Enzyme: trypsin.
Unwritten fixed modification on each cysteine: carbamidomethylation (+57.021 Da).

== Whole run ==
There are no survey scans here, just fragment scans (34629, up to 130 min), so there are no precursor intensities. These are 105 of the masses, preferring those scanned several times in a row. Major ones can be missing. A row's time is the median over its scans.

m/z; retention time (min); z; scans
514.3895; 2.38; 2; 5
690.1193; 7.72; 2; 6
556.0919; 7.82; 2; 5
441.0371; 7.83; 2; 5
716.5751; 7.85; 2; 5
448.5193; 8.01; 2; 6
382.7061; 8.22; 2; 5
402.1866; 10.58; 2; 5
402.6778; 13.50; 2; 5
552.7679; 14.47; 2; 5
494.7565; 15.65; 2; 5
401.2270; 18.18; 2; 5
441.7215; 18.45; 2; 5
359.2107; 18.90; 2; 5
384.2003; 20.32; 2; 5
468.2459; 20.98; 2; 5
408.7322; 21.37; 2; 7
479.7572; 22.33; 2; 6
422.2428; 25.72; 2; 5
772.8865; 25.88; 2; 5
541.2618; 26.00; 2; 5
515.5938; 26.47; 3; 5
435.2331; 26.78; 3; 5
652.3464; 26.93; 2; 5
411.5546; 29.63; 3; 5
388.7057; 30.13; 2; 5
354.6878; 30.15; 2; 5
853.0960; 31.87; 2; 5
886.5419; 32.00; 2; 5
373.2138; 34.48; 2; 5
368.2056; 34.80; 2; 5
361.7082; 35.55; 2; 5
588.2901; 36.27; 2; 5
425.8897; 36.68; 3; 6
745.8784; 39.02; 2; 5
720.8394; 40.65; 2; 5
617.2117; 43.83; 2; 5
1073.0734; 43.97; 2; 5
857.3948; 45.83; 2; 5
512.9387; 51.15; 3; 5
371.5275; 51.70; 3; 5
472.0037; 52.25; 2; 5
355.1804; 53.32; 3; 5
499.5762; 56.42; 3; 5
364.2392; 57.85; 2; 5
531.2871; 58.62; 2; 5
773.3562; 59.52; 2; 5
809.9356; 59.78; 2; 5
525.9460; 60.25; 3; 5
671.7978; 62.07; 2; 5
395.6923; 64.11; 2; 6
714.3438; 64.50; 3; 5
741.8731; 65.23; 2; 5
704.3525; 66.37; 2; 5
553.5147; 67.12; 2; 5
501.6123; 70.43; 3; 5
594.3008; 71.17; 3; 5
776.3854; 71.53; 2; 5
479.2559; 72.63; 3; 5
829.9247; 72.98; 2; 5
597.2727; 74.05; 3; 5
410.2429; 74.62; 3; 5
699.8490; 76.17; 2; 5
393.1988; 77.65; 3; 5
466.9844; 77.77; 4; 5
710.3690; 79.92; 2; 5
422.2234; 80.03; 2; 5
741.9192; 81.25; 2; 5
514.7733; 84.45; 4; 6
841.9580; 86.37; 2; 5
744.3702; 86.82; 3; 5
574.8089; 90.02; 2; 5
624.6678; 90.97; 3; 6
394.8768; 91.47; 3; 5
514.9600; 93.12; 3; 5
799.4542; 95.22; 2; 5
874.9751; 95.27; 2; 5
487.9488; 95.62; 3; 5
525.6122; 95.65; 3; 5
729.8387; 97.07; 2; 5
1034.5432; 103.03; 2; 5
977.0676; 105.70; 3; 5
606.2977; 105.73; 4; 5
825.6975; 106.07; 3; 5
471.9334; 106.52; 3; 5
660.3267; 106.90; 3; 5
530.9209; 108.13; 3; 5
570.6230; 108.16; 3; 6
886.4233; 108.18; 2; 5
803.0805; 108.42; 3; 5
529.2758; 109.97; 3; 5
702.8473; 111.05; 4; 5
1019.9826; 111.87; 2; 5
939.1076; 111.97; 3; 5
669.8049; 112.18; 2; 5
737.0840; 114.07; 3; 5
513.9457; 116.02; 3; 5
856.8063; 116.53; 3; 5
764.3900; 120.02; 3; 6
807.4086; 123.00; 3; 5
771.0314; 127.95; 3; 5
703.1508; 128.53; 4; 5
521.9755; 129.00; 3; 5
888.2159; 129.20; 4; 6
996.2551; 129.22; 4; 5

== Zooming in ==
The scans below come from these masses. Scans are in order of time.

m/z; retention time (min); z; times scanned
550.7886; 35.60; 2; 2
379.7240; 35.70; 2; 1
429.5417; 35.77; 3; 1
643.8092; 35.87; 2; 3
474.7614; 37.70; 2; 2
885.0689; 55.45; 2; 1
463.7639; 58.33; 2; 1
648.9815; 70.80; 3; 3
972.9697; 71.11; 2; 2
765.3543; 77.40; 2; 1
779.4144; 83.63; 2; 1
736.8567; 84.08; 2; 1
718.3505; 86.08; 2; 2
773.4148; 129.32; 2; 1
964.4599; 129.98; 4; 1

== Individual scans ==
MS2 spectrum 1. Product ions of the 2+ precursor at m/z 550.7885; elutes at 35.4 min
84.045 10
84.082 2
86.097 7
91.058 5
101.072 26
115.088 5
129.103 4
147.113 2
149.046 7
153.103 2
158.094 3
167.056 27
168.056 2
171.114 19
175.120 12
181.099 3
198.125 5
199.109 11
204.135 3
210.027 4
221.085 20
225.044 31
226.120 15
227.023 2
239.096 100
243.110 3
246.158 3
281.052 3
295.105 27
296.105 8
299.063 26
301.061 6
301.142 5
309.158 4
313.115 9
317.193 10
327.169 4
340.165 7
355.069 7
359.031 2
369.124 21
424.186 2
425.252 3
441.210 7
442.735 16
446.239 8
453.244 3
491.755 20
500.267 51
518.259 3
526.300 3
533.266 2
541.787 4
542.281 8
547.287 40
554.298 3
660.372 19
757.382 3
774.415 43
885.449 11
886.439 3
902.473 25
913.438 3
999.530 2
Peak assignments: {"y1 +R": 175.120, "y2 +A": 246.158, "y3 +A": 317.193, "y4 +E": 446.239, "y5 +T": 547.287, "y6 +I": 660.372, "y7 +N": 774.415, "y8 +Q": 902.473, "y9 +P": 999.530, "y9 2+": 500.267, "b2 +TP": 199.109, "b3 +Q": 327.169, "b4 +N": 441.210, "b5 +I": 554.298, "y1-NH3": 158.094, "y7-NH3": 757.382, "y8-NH3": 885.449, "y8-H2O 2+": 442.735, "y9-NH3 2+": 491.755, "b2-H2O": 181.099, "b3-H2O": 309.158, "b4-NH3": 424.186, "a2": 171.114, "a5": 526.300, "p-H2O 2+": 541.787, "p-NH3 2+": 542.281, "internal PQ-CO": 198.125, "internal PQ": 226.120, "internal QN": 243.110, "internal PQN": 340.165, "imm(E-H2O)": 84.045, "imm(L/I)": 86.097, "imm(Q)": 101.072}
Best candidate: TPQNITEAAR
Confidence in the match: 99%

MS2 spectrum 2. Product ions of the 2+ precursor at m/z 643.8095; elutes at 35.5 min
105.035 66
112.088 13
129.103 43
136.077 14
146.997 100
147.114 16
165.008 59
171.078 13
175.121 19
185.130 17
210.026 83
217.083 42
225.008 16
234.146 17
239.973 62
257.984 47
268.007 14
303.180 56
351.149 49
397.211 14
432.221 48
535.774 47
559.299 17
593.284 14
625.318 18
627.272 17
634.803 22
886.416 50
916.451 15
Peak assignments: {"y1 +K": 147.114, "y2 +S": 234.146, "y3 +Y": 397.211, "y5 +ID": 625.318, "y9 2+": 535.774, "y10 2+ +D": 593.284, "b2 +TD": 217.083, "y1-H2O": 129.103, "p-H2O 2+": 634.803, "imm(Y)": 136.077}
Best candidate: TDTSEKIDYSK
Confidence in the match: 99%

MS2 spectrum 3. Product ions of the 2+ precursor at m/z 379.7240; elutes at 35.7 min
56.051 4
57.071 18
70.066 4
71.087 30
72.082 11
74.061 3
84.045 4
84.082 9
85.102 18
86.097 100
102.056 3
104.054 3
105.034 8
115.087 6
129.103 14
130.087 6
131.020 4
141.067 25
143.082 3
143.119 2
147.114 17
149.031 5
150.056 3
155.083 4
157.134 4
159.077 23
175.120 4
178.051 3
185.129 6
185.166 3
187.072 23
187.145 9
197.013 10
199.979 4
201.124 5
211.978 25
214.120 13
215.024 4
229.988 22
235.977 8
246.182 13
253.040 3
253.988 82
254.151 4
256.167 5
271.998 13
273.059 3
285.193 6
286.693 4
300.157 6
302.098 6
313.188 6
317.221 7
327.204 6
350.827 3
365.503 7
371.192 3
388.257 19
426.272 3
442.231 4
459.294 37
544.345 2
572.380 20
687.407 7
Peak assignments: {"y1 +K": 147.114, "y2 +V": 246.182, "y3 +A": 317.221, "y4 +A": 388.257, "y5 +A": 459.294, "y6 +I": 572.380, "y6 2+": 286.693, "y7 +D": 687.407, "b2 +AD": 187.072, "b3 +I": 300.157, "b4 +A": 371.192, "b5 +A": 442.231, "y1-H2O": 129.103, "y1-NH3": 130.087, "a2": 159.077, "internal AA-CO": 115.087, "internal AA": 143.082, "internal IA-CO": 157.134, "internal IA": 185.129, "internal AAA": 214.120, "internal IAA": 256.167, "internal AAAV": 313.188, "internal IAAA": 327.204, "imm(V)": 72.082, "imm(K-NH3)": 84.082, "imm(L/I)": 86.097}
Best candidate: ADIAAAVK
Confidence in the match: 98%

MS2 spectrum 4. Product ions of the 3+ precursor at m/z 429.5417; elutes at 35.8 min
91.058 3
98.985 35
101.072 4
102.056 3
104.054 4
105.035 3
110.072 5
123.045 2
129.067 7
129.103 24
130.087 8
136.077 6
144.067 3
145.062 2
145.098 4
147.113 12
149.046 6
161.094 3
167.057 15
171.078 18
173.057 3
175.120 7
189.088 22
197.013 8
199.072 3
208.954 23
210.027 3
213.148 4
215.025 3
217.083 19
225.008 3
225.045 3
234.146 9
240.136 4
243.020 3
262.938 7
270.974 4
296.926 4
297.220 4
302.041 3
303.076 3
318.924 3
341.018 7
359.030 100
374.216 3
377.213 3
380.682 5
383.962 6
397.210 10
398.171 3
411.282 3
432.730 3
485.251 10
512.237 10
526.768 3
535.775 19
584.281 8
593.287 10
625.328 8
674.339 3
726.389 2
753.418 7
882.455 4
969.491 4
The same neutral mass as scan 2, at another charge and at about the same time. Shared peaks include that scan's b2, y1, y2, y3, y5, y9 2+ and y10 2+.
Peak assignments: {"y1 +K": 147.113, "y2 +S": 234.146, "y3 +Y": 397.210, "y4 +D": 512.237, "y5 +I": 625.328, "y6 +K": 753.418, "y6 2+": 377.213, "y7 +E": 882.455, "y8 +S": 969.491, "y8 2+": 485.251, "y9 2+ +T": 535.775, "y10 2+ +D": 593.287, "b2 +TD": 217.083, "y1-H2O": 129.103, "y1-NH3": 130.087, "y7-H2O 2+": 432.730, "y9-H2O 2+": 526.768, "y10-H2O 2+": 584.281, "b2-H2O": 199.072, "a2": 189.088, "imm(E)": 102.056, "imm(Y)": 136.077}
Best candidate: TDTSEKIDYSK
Confidence in the match: 99%

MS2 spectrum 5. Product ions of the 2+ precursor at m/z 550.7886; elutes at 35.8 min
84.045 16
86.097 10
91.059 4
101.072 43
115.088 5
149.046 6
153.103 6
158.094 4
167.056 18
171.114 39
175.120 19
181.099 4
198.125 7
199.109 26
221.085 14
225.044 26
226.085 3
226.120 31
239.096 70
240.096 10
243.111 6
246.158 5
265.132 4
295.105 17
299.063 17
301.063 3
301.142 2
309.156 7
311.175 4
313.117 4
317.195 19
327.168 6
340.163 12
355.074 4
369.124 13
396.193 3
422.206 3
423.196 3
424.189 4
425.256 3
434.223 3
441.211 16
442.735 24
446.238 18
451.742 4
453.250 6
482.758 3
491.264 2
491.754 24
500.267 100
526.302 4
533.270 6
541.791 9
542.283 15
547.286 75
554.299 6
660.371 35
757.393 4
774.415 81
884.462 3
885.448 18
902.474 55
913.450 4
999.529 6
The same precursor as scan 1 and at about the same time. The peaks in common include scan 1's y3, y4, y5, y6, y7, y8, y9 and y9 2+.
Peak assignments: {"y1 +R": 175.120, "y2 +A": 246.158, "y3 +A": 317.195, "y4 +E": 446.238, "y5 +T": 547.286, "y6 +I": 660.371, "y7 +N": 774.415, "y8 +Q": 902.474, "y8 2+": 451.742, "y9 +P": 999.529, "y9 2+": 500.267, "b2 +TP": 199.109, "b3 +Q": 327.168, "b4 +N": 441.211, "b5 +I": 554.299, "y1-NH3": 158.094, "y7-NH3": 757.393, "y8-H2O": 884.462, "y8-NH3": 885.448, "y8-H2O 2+": 442.735, "y9-H2O 2+": 491.264, "y9-NH3 2+": 491.754, "b2-H2O": 181.099, "b3-H2O": 309.156, "b4-NH3": 424.189, "a2": 171.114, "a5": 526.302, "p-H2O 2+": 541.791, "p-NH3 2+": 542.283, "internal PQ-CO": 198.125, "internal PQ": 226.120, "internal QN": 243.111, "internal PQN": 340.163, "internal PQNI": 453.250, "imm(E-H2O)": 84.045, "imm(L/I)": 86.097, "imm(Q)": 101.072}
Best candidate: TPQNITEAAR
Confidence in the match: 99%

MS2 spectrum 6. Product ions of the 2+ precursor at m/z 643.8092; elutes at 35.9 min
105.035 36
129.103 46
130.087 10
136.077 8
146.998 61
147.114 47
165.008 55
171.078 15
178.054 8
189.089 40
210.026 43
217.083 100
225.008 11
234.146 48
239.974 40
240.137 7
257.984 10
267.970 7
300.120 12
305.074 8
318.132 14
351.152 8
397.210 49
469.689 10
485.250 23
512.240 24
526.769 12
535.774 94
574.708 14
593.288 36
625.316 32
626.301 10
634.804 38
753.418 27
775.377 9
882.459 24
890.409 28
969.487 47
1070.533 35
Same neutral mass as scan 4, at another charge and at about the same time. Recurring here: that scan's y4, y5, y6, y7, y8, y8 2+, y9 2+ and y10 2+.
Peak assignments: {"y1 +K": 147.114, "y2 +S": 234.146, "y3 +Y": 397.210, "y4 +D": 512.240, "y5 +I": 625.316, "y6 +K": 753.418, "y7 +E": 882.459, "y8 +S": 969.487, "y8 2+": 485.250, "y9 +T": 1070.533, "y9 2+": 535.774, "y10 2+ +D": 593.288, "b2 +TD": 217.083, "b3 +T": 318.132, "b7": 775.377, "b8 +D": 890.409, "y1-H2O": 129.103, "y1-NH3": 130.087, "y9-H2O 2+": 526.769, "b3-H2O": 300.120, "a2": 189.089, "p-H2O 2+": 634.804, "imm(Y)": 136.077}
Best candidate: TDTSEKIDYSK
Confidence in the match: 99%

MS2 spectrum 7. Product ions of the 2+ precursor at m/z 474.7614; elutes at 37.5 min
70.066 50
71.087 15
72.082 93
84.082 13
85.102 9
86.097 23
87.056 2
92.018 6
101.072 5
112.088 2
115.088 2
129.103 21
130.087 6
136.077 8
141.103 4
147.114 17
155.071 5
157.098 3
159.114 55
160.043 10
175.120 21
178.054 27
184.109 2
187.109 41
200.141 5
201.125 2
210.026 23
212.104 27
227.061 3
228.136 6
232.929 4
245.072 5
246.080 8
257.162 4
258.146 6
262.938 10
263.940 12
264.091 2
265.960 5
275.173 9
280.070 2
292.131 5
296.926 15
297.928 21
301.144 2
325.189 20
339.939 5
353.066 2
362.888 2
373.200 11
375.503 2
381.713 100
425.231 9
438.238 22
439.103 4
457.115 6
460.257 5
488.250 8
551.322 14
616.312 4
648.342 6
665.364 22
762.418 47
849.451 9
Peak assignments: {"y1 +K": 147.114, "y2 +Q": 275.173, "y3 +Y": 438.238, "y4 +I": 551.322, "y5 +N": 665.364, "y6 +P": 762.418, "y6 2+": 381.713, "y7 +S": 849.451, "y7 2+": 425.231, "b2 +VS": 187.109, "y1-H2O": 129.103, "y1-NH3": 130.087, "y2-H2O": 257.162, "y2-NH3": 258.146, "y5-NH3": 648.342, "y6-NH3 2+": 373.200, "a2": 159.114, "internal PN-CO": 184.109, "internal NI-CO": 200.141, "internal PN": 212.104, "internal NI": 228.136, "internal YQ": 292.131, "internal PNI": 325.189, "internal PNIY": 488.250, "internal PNIYQ": 616.312, "imm(P)": 70.066, "imm(V)": 72.082, "imm(K-NH3)": 84.082, "imm(L/I)": 86.097, "imm(N)": 87.056, "imm(Q)": 101.072, "imm(Y)": 136.077}
Best candidate: VSPNIYQK
Confidence in the match: 99%

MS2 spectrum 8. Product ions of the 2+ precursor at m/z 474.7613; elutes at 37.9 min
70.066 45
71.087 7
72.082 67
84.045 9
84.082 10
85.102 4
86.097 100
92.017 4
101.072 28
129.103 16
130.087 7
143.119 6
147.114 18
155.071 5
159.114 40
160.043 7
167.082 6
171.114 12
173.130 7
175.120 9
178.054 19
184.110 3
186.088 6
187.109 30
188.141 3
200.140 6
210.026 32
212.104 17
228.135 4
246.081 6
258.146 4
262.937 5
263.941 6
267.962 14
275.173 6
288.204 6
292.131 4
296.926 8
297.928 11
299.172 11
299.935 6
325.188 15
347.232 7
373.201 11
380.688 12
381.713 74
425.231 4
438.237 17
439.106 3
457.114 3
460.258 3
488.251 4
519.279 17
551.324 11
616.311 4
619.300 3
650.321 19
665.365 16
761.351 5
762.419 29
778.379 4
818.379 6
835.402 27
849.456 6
Same precursor as scan 7 and at about the same time. Shared peaks include that scan's y2, y3, y4, y5, y6, y6 2+, y7 and y7 2+.
Peak assignments: {"y1 +K": 147.114, "y2 +Q": 275.173, "y3 +Y": 438.237, "y4 +I": 551.324, "y5 +N": 665.365, "y6 +P": 762.419, "y6 2+": 381.713, "y7 +S": 849.456, "y7 2+": 425.231, "b2 +VS": 187.109, "y1-H2O": 129.103, "y1-NH3": 130.087, "y2-NH3": 258.146, "y6-NH3 2+": 373.201, "a2": 159.114, "internal PN-CO": 184.110, "internal NI-CO": 200.140, "internal PN": 212.104, "internal NI": 228.135, "internal YQ": 292.131, "internal PNI": 325.188, "internal PNIY": 488.251, "internal PNIYQ": 616.311, "imm(P)": 70.066, "imm(V)": 72.082, "imm(Q-NH3)": 84.045, "imm(K-NH3)": 84.082, "imm(L/I)": 86.097, "imm(Q)": 101.072}
Best candidate: VSPNIYQK
Confidence in the match: 99%
Probably mixed in: LGQMGDTVK, charge 2, m/z 474.74; its peaks: b2 171.114, b3 299.172, y3 347.232, y5 519.279, y6 650.321, y7 778.379, y8 835.402

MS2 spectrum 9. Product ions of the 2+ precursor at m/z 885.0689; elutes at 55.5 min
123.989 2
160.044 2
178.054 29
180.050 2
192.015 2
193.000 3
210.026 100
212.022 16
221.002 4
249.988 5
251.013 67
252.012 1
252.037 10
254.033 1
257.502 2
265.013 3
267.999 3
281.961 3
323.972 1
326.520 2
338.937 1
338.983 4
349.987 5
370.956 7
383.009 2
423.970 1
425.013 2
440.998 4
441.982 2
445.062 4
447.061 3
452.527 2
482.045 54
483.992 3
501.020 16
Peak assignments: no ion series assigned
Best candidate: no peptide assigned

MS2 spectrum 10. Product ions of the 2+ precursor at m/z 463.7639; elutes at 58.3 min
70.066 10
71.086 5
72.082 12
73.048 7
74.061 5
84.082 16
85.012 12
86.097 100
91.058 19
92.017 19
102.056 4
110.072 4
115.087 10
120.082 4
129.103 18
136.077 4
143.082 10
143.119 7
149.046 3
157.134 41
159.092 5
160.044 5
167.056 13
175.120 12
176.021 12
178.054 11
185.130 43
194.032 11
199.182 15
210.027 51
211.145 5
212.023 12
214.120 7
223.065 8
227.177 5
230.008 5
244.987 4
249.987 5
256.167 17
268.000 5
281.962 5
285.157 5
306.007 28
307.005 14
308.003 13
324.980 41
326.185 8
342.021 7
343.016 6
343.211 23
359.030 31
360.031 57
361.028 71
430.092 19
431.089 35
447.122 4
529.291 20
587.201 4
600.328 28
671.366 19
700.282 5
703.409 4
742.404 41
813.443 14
Peak assignments: no ion series assigned
Best candidate: unknown

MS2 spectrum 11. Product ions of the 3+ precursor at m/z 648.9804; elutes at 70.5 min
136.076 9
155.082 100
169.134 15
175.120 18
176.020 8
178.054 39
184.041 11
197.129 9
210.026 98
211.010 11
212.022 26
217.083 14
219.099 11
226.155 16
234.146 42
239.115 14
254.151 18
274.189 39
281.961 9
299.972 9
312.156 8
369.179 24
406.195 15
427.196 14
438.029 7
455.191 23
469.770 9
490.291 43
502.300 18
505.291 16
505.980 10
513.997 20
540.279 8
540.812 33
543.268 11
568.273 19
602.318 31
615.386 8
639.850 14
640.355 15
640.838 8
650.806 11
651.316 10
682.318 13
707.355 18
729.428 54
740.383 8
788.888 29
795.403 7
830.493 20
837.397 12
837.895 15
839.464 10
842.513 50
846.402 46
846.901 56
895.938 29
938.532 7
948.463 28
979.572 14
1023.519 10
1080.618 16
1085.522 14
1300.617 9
Peak assignments: {"y2 +SK": 234.146, "y4 +GD": 406.195, "y6 +PV": 602.318, "y10": 948.463, "y11 +H": 1085.522, "y11 2+": 543.268, "y13 +NT": 1300.617, "y14 2+ +I": 707.355, "y15 2+ +Y": 788.888, "y16 2+ +D": 846.402, "y17 2+ +V": 895.938, "b2 +GP": 155.082, "b3 +V": 254.151, "b4 +D": 369.179, "y16-H2O 2+": 837.397, "y16-NH3 2+": 837.895, "a3": 226.155, "internal PVD": 312.156, "imm(Y)": 136.076, "y16 2+ iso1": 846.901}
Best candidate: GPVDYINTHGTSTPVGDSK
Confidence in the match: 99%

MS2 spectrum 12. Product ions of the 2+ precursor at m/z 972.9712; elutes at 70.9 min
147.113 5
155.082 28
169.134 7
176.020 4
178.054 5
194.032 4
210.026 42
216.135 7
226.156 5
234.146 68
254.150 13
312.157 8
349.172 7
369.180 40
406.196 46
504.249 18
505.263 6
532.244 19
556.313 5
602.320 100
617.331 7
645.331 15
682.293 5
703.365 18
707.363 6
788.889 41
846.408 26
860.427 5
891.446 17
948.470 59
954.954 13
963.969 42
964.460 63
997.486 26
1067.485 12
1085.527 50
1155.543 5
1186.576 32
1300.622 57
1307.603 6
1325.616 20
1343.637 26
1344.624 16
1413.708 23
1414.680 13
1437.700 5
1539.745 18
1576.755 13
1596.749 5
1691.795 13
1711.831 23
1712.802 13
Same neutral mass as scan 11, in a different charge state and at about the same time. Shared peaks include that scan's y4, y6, y10, y11, y13, y14 2+, y15 2+ and y16 2+.
Peak assignments: {"y1 +K": 147.113, "y2 +S": 234.146, "y3 +D": 349.172, "y4 +G": 406.196, "y5 +V": 505.263, "y6 +P": 602.320, "y7 +T": 703.365, "y9 +TS": 891.446, "y10 +G": 948.470, "y11 +H": 1085.527, "y12 +T": 1186.576, "y13 +N": 1300.622, "y14 +I": 1413.708, "y14 2+": 707.363, "y15 +Y": 1576.755, "y15 2+": 788.889, "y16 +D": 1691.795, "y16 2+": 846.408, "b2 +GP": 155.082, "b3 +V": 254.150, "b4 +D": 369.180, "b5 +Y": 532.244, "b6 +I": 645.331, "b8 +NT": 860.427, "b9 +H": 997.486, "b11 +GT": 1155.543, "b13 +ST": 1343.637, "b15 +PV": 1539.745, "y2-H2O": 216.135, "b13-H2O": 1325.616, "a3": 226.156, "a5": 504.249, "a6": 617.331, "p-H2O 2+": 963.969, "p-NH3 2+": 964.460, "internal PVD": 312.157}
Best candidate: GPVDYINTHGTSTPVGDSK
Confidence in the match: 99%

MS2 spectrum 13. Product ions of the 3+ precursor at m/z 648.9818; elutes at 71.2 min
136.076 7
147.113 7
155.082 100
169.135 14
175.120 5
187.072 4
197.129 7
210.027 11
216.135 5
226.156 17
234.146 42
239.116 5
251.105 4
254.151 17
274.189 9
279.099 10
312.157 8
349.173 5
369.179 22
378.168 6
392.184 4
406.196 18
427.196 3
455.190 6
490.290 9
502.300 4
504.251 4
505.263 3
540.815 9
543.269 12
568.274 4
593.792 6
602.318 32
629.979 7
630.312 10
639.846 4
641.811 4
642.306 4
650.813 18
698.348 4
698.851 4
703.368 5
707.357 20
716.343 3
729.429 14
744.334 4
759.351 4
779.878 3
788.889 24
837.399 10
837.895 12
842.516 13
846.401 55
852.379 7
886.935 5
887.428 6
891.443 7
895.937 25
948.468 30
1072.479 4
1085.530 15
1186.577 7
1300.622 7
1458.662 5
Same precursor as scan 11. Shared peaks include scan 11's y10, y11, y11 2+, y13, y14 2+, y15 2+, y16 2+ and y17 2+.
Peak assignments: {"y1 +K": 147.113, "y2 +S": 234.146, "y3 +D": 349.173, "y4 +G": 406.196, "y5 +V": 505.263, "y6 +P": 602.318, "y7 +T": 703.368, "y9 +TS": 891.443, "y10 +G": 948.468, "y11 +H": 1085.530, "y11 2+": 543.269, "y12 +T": 1186.577, "y12 2+": 593.792, "y13 +N": 1300.622, "y13 2+": 650.813, "y14 2+ +I": 707.357, "y15 2+ +Y": 788.889, "y16 2+ +D": 846.401, "y17 2+ +V": 895.937, "y18 3+ +P": 629.979, "b2 +GP": 155.082, "b3 +V": 254.151, "b4 +D": 369.179, "y2-H2O": 216.135, "y13-H2O 2+": 641.811, "y13-NH3 2+": 642.306, "y14-H2O 2+": 698.348, "y15-H2O 2+": 779.878, "y16-H2O 2+": 837.399, "y16-NH3 2+": 837.895, "y17-H2O 2+": 886.935, "y17-NH3 2+": 887.428, "a3": 226.156, "internal PV-CO": 169.135, "internal PV": 197.129, "internal TH": 239.116, "internal DY-CO": 251.105, "internal DY": 279.099, "internal PVD": 312.157, "internal VDY": 378.168, "internal DYI": 392.184, "imm(Y)": 136.076, "y18 3+ iso1": 630.312, "y14-H2O 2+ iso1": 698.851}
Best candidate: GPVDYINTHGTSTPVGDSK
Confidence in the match: 99%

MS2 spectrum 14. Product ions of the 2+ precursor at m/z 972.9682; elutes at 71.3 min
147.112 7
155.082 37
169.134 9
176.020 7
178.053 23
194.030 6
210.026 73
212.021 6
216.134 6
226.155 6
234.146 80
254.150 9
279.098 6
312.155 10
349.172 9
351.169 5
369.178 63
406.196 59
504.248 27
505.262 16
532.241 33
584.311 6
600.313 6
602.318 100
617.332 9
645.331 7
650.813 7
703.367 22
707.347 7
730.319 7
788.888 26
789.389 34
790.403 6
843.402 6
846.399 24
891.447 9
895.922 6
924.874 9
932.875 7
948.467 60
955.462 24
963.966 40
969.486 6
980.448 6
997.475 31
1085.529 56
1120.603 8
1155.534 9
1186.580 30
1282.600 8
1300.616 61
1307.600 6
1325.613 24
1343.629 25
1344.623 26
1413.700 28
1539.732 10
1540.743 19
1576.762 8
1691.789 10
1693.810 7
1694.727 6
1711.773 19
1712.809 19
Same neutral mass as scan 13, in a different charge state and at about the same time. The peaks in common include that scan's y11, y12, y13, y13 2+, y14 2+, y15 2+, y16 2+ and y17 2+.
Peak assignments: {"y1 +K": 147.112, "y2 +S": 234.146, "y3 +D": 349.172, "y4 +G": 406.196, "y5 +V": 505.262, "y6 +P": 602.318, "y7 +T": 703.367, "y8 +S": 790.403, "y9 +T": 891.447, "y10 +G": 948.467, "y11 +H": 1085.529, "y12 +T": 1186.580, "y13 +N": 1300.616, "y13 2+": 650.813, "y14 +I": 1413.700, "y14 2+": 707.347, "y15 +Y": 1576.762, "y15 2+": 788.888, "y16 +D": 1691.789, "y16 2+": 846.399, "y17 2+ +V": 895.922, "b2 +GP": 155.082, "b3 +V": 254.150, "b4 +D": 369.178, "b5 +Y": 532.241, "b6 +I": 645.331, "b9 +NTH": 997.475, "b11 +GT": 1155.534, "b13 +ST": 1343.629, "b15 +PV": 1539.732, "b17 +GD": 1711.773, "y2-H2O": 216.134, "y6-H2O": 584.311, "y13-H2O": 1282.600, "b4-H2O": 351.169, "b8-NH3": 843.402, "b9-NH3": 980.448, "b13-H2O": 1325.613, "b17-H2O": 1693.810, "a3": 226.155, "a5": 504.248, "a6": 617.332, "a9": 969.486, "p-H2O 2+": 963.966, "internal DY": 279.098, "internal PVD": 312.155, "y15 2+ iso1": 789.389, "b13 iso1": 1344.623}
Best candidate: GPVDYINTHGTSTPVGDSK
Confidence in the match: 99%

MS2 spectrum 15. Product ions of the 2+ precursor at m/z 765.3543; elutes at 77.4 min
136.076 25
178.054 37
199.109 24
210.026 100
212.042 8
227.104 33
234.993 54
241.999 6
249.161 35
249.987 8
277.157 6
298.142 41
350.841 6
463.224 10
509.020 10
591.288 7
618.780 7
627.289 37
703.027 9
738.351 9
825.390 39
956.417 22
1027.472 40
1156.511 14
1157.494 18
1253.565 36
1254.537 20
Peak assignments: {"y4": 463.224, "y5 +Q": 591.288, "y6 +F": 738.351, "y7 +S": 825.390, "y8 +M": 956.417, "y9 +A": 1027.472, "y10 +E": 1156.511, "y11 +P": 1253.565, "y11 2+": 627.289, "b2 +LY": 277.157, "y11-NH3 2+": 618.780, "a2": 249.161, "internal PE-CO": 199.109, "internal PE": 227.104, "internal PEA": 298.142, "imm(Y)": 136.076}
Best candidate: LYPEAMSFQSSNR
Confidence in the match: 99%

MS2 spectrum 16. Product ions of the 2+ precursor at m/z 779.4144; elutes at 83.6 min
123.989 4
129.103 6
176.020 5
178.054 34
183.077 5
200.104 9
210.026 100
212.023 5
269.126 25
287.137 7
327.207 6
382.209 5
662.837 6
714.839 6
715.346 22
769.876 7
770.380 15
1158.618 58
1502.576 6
Peak assignments: {"y12": 1158.618, "b2 +AQ": 200.104, "b3 +S": 287.137, "b2-NH3": 183.077, "b3-H2O": 269.126, "b4-H2O": 382.209}
Best candidate: AQSLPSIVSGEGGLSR
Confidence in the match: 60%

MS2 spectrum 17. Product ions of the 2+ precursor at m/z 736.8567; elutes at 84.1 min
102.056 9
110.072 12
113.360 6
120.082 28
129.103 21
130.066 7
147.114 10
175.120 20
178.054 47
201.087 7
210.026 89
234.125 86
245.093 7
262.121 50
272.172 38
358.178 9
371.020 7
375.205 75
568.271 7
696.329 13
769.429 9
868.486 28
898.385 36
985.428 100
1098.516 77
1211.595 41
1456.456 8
Peak assignments: {"y1 +R": 175.120, "y4 +TYE": 568.271, "y5 +Q": 696.329, "y7 +SD": 898.385, "y8 +S": 985.428, "y9 +L": 1098.516, "y10 +L": 1211.595, "b2 +NF": 262.121, "b3 +L": 375.205, "b2-NH3": 245.093, "b3-NH3": 358.178, "a2": 234.125, "imm(E)": 102.056, "imm(F)": 120.082}
Best candidate: NFLLSSDQTYER
Confidence in the match: 99%

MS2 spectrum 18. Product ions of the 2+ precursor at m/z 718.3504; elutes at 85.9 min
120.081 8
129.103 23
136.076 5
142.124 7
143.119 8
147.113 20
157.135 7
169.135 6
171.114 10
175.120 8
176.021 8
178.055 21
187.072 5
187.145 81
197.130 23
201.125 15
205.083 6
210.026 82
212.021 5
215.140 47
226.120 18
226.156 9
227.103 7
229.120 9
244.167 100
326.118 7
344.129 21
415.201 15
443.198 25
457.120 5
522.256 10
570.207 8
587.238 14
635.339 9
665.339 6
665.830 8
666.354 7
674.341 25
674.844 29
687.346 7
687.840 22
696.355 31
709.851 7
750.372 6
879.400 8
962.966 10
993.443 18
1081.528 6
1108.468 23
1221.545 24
Peak assignments: {"y1 +K": 147.113, "y2 +P": 244.167, "y4 +YD": 522.256, "y5 +I": 635.339, "y6 +D": 750.372, "y7 +E": 879.400, "y8 +N": 993.443, "y9 +D": 1108.468, "y10 +L": 1221.545, "b2 +IT": 215.140, "y1-H2O": 129.103, "y2-H2O": 226.156, "b2-H2O": 197.130, "a2": 187.145, "p-NH3 2+": 709.851, "internal LD-CO": 201.125, "internal LD": 229.120, "imm(Y)": 136.076}
Best candidate: ITLDNEDIYDPK
Confidence in the match: 99%

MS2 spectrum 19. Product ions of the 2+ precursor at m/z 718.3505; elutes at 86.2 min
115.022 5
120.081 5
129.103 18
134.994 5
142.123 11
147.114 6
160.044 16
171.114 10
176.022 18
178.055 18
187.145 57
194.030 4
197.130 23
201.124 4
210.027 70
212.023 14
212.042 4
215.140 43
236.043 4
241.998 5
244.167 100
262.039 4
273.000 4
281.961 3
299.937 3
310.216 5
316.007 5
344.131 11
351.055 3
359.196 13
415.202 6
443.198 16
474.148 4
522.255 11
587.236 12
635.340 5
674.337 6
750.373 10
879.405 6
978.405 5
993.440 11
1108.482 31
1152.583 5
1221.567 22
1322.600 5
The same precursor as scan 18 and at about the same time. The peaks in common include that scan's y2, y4, y5, y6, y7, y8, y9 and y10.
Peak assignments: {"y1 +K": 147.114, "y2 +P": 244.167, "y3 +D": 359.196, "y4 +Y": 522.255, "y5 +I": 635.340, "y6 +D": 750.373, "y7 +E": 879.405, "y8 +N": 993.440, "y9 +D": 1108.482, "y10 +L": 1221.567, "y11 +T": 1322.600, "b2 +IT": 215.140, "y1-H2O": 129.103, "b2-H2O": 197.130, "b3-H2O": 310.216, "a2": 187.145, "internal DNED": 474.148}
Best candidate: ITLDNEDIYDPK
Confidence in the match: 99%

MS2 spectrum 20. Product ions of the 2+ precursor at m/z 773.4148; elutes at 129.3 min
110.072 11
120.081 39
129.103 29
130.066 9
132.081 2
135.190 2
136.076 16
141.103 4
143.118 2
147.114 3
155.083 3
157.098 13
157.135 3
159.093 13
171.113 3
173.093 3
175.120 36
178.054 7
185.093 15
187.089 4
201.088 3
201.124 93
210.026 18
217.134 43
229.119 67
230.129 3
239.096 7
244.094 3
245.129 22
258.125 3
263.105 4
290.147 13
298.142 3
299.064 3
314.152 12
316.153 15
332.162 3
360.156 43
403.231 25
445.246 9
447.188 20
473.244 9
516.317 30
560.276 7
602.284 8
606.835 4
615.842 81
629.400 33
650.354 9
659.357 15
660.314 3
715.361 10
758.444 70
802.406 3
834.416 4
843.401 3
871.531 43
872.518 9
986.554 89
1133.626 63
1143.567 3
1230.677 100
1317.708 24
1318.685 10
Peak assignments: {"y1 +R": 175.120, "y2 +D": 290.147, "y3 +L": 403.231, "y4 +L": 516.317, "y5 +L": 629.400, "y6 +E": 758.444, "y7 +I": 871.531, "y8 +D": 986.554, "y9 +F": 1133.626, "y10 +P": 1230.677, "y10 2+": 615.842, "y11 +S": 1317.708, "y11 2+": 659.357, "b2 +DL": 229.119, "b3 +S": 316.153, "b5 +PF": 560.276, "y10-H2O 2+": 606.835, "y11-H2O 2+": 650.354, "b3-H2O": 298.142, "a2": 201.124, "internal SP-CO": 157.098, "internal SP": 185.093, "internal PF-CO": 217.134, "internal PF": 245.129, "internal FD": 263.105, "internal SPF-H2O": 314.152, "internal SPF": 332.162, "internal PFD": 360.156, "internal LSPF": 445.246, "internal SPFD": 447.188, "internal PFDI": 473.244, "internal PFDIE": 602.284, "imm(F)": 120.081}
Best candidate: DLSPFDIELLLDR
Confidence in the match: 50%
Other candidates: DLSPFDIEILLDR [50%]

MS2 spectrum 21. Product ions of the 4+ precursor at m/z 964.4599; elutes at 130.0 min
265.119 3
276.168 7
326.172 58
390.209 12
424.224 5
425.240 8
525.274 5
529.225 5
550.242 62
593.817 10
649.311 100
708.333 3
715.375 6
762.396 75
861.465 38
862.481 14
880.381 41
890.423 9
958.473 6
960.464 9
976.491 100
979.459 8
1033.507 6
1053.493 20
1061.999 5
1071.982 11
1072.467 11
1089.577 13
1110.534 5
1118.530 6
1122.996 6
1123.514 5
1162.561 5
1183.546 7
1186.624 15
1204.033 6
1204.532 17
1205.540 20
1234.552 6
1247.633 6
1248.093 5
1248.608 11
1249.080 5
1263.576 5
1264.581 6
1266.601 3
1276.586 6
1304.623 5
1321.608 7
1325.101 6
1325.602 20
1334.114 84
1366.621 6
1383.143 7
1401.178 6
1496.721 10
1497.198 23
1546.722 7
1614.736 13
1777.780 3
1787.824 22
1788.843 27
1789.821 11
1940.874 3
Peak assignments: {"y2 +TR": 276.168, "y3 +N": 390.209, "y4 +C": 550.242, "y5 +V": 649.311, "y6 +L": 762.396, "y7 +V": 861.465, "y8 +D": 976.491, "y9 +I": 1089.577, "y10 +P": 1186.624, "y10 2+": 593.817, "y19 2+": 1033.507, "y23 2+": 1266.601, "b3 +FLY": 424.224, "b4 +T": 525.274, "b7 +PMH": 890.423, "b8 +Y": 1053.493, "b11 +PGN": 1321.608, "b15": 1787.824, "b18 2+ +PHT": 1061.999, "b18 3+": 708.333, "b19 2+ +L": 1118.530, "b22 2+ +SGD": 1248.093, "b23 2+ +G": 1276.586, "b24 2+ +D": 1334.114, "y8-H2O": 958.473, "b24-H2O 2+": 1325.101, "b24-NH3 2+": 1325.602, "internal YT": 265.119, "internal DPI": 326.172, "internal PIDV": 425.240, "internal PMHY": 529.225}
Best candidate: FLYTPMHYPGNYGFVPHTLSGDGDPIDVLVCNTR via the M+2 peak
Confidence in the match: 99%

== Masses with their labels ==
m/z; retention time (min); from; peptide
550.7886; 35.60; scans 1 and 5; TPQNITEAAR
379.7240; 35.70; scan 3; ADIAAAVK
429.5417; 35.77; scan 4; TDTSEKIDYSK
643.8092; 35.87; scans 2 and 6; TDTSEKIDYSK
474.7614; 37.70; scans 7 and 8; VSPNIYQK
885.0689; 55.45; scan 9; not assigned
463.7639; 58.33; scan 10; not assigned
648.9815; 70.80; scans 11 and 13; GPVDYINTHGTSTPVGDSK
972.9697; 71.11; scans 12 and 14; GPVDYINTHGTSTPVGDSK
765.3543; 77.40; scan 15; LYPEAMSFQSSNR
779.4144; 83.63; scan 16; AQSLPSIVSGEGGLSR (uncertain)
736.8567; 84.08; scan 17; NFLLSSDQTYER
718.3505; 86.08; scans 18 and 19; ITLDNEDIYDPK
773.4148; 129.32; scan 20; DLSPFDIELLLDR (I or L uncertain)
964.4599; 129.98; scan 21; FLYTPMHYPGNYGFVPHTLSGDGDPIDVLVCNTR via the M+2 peak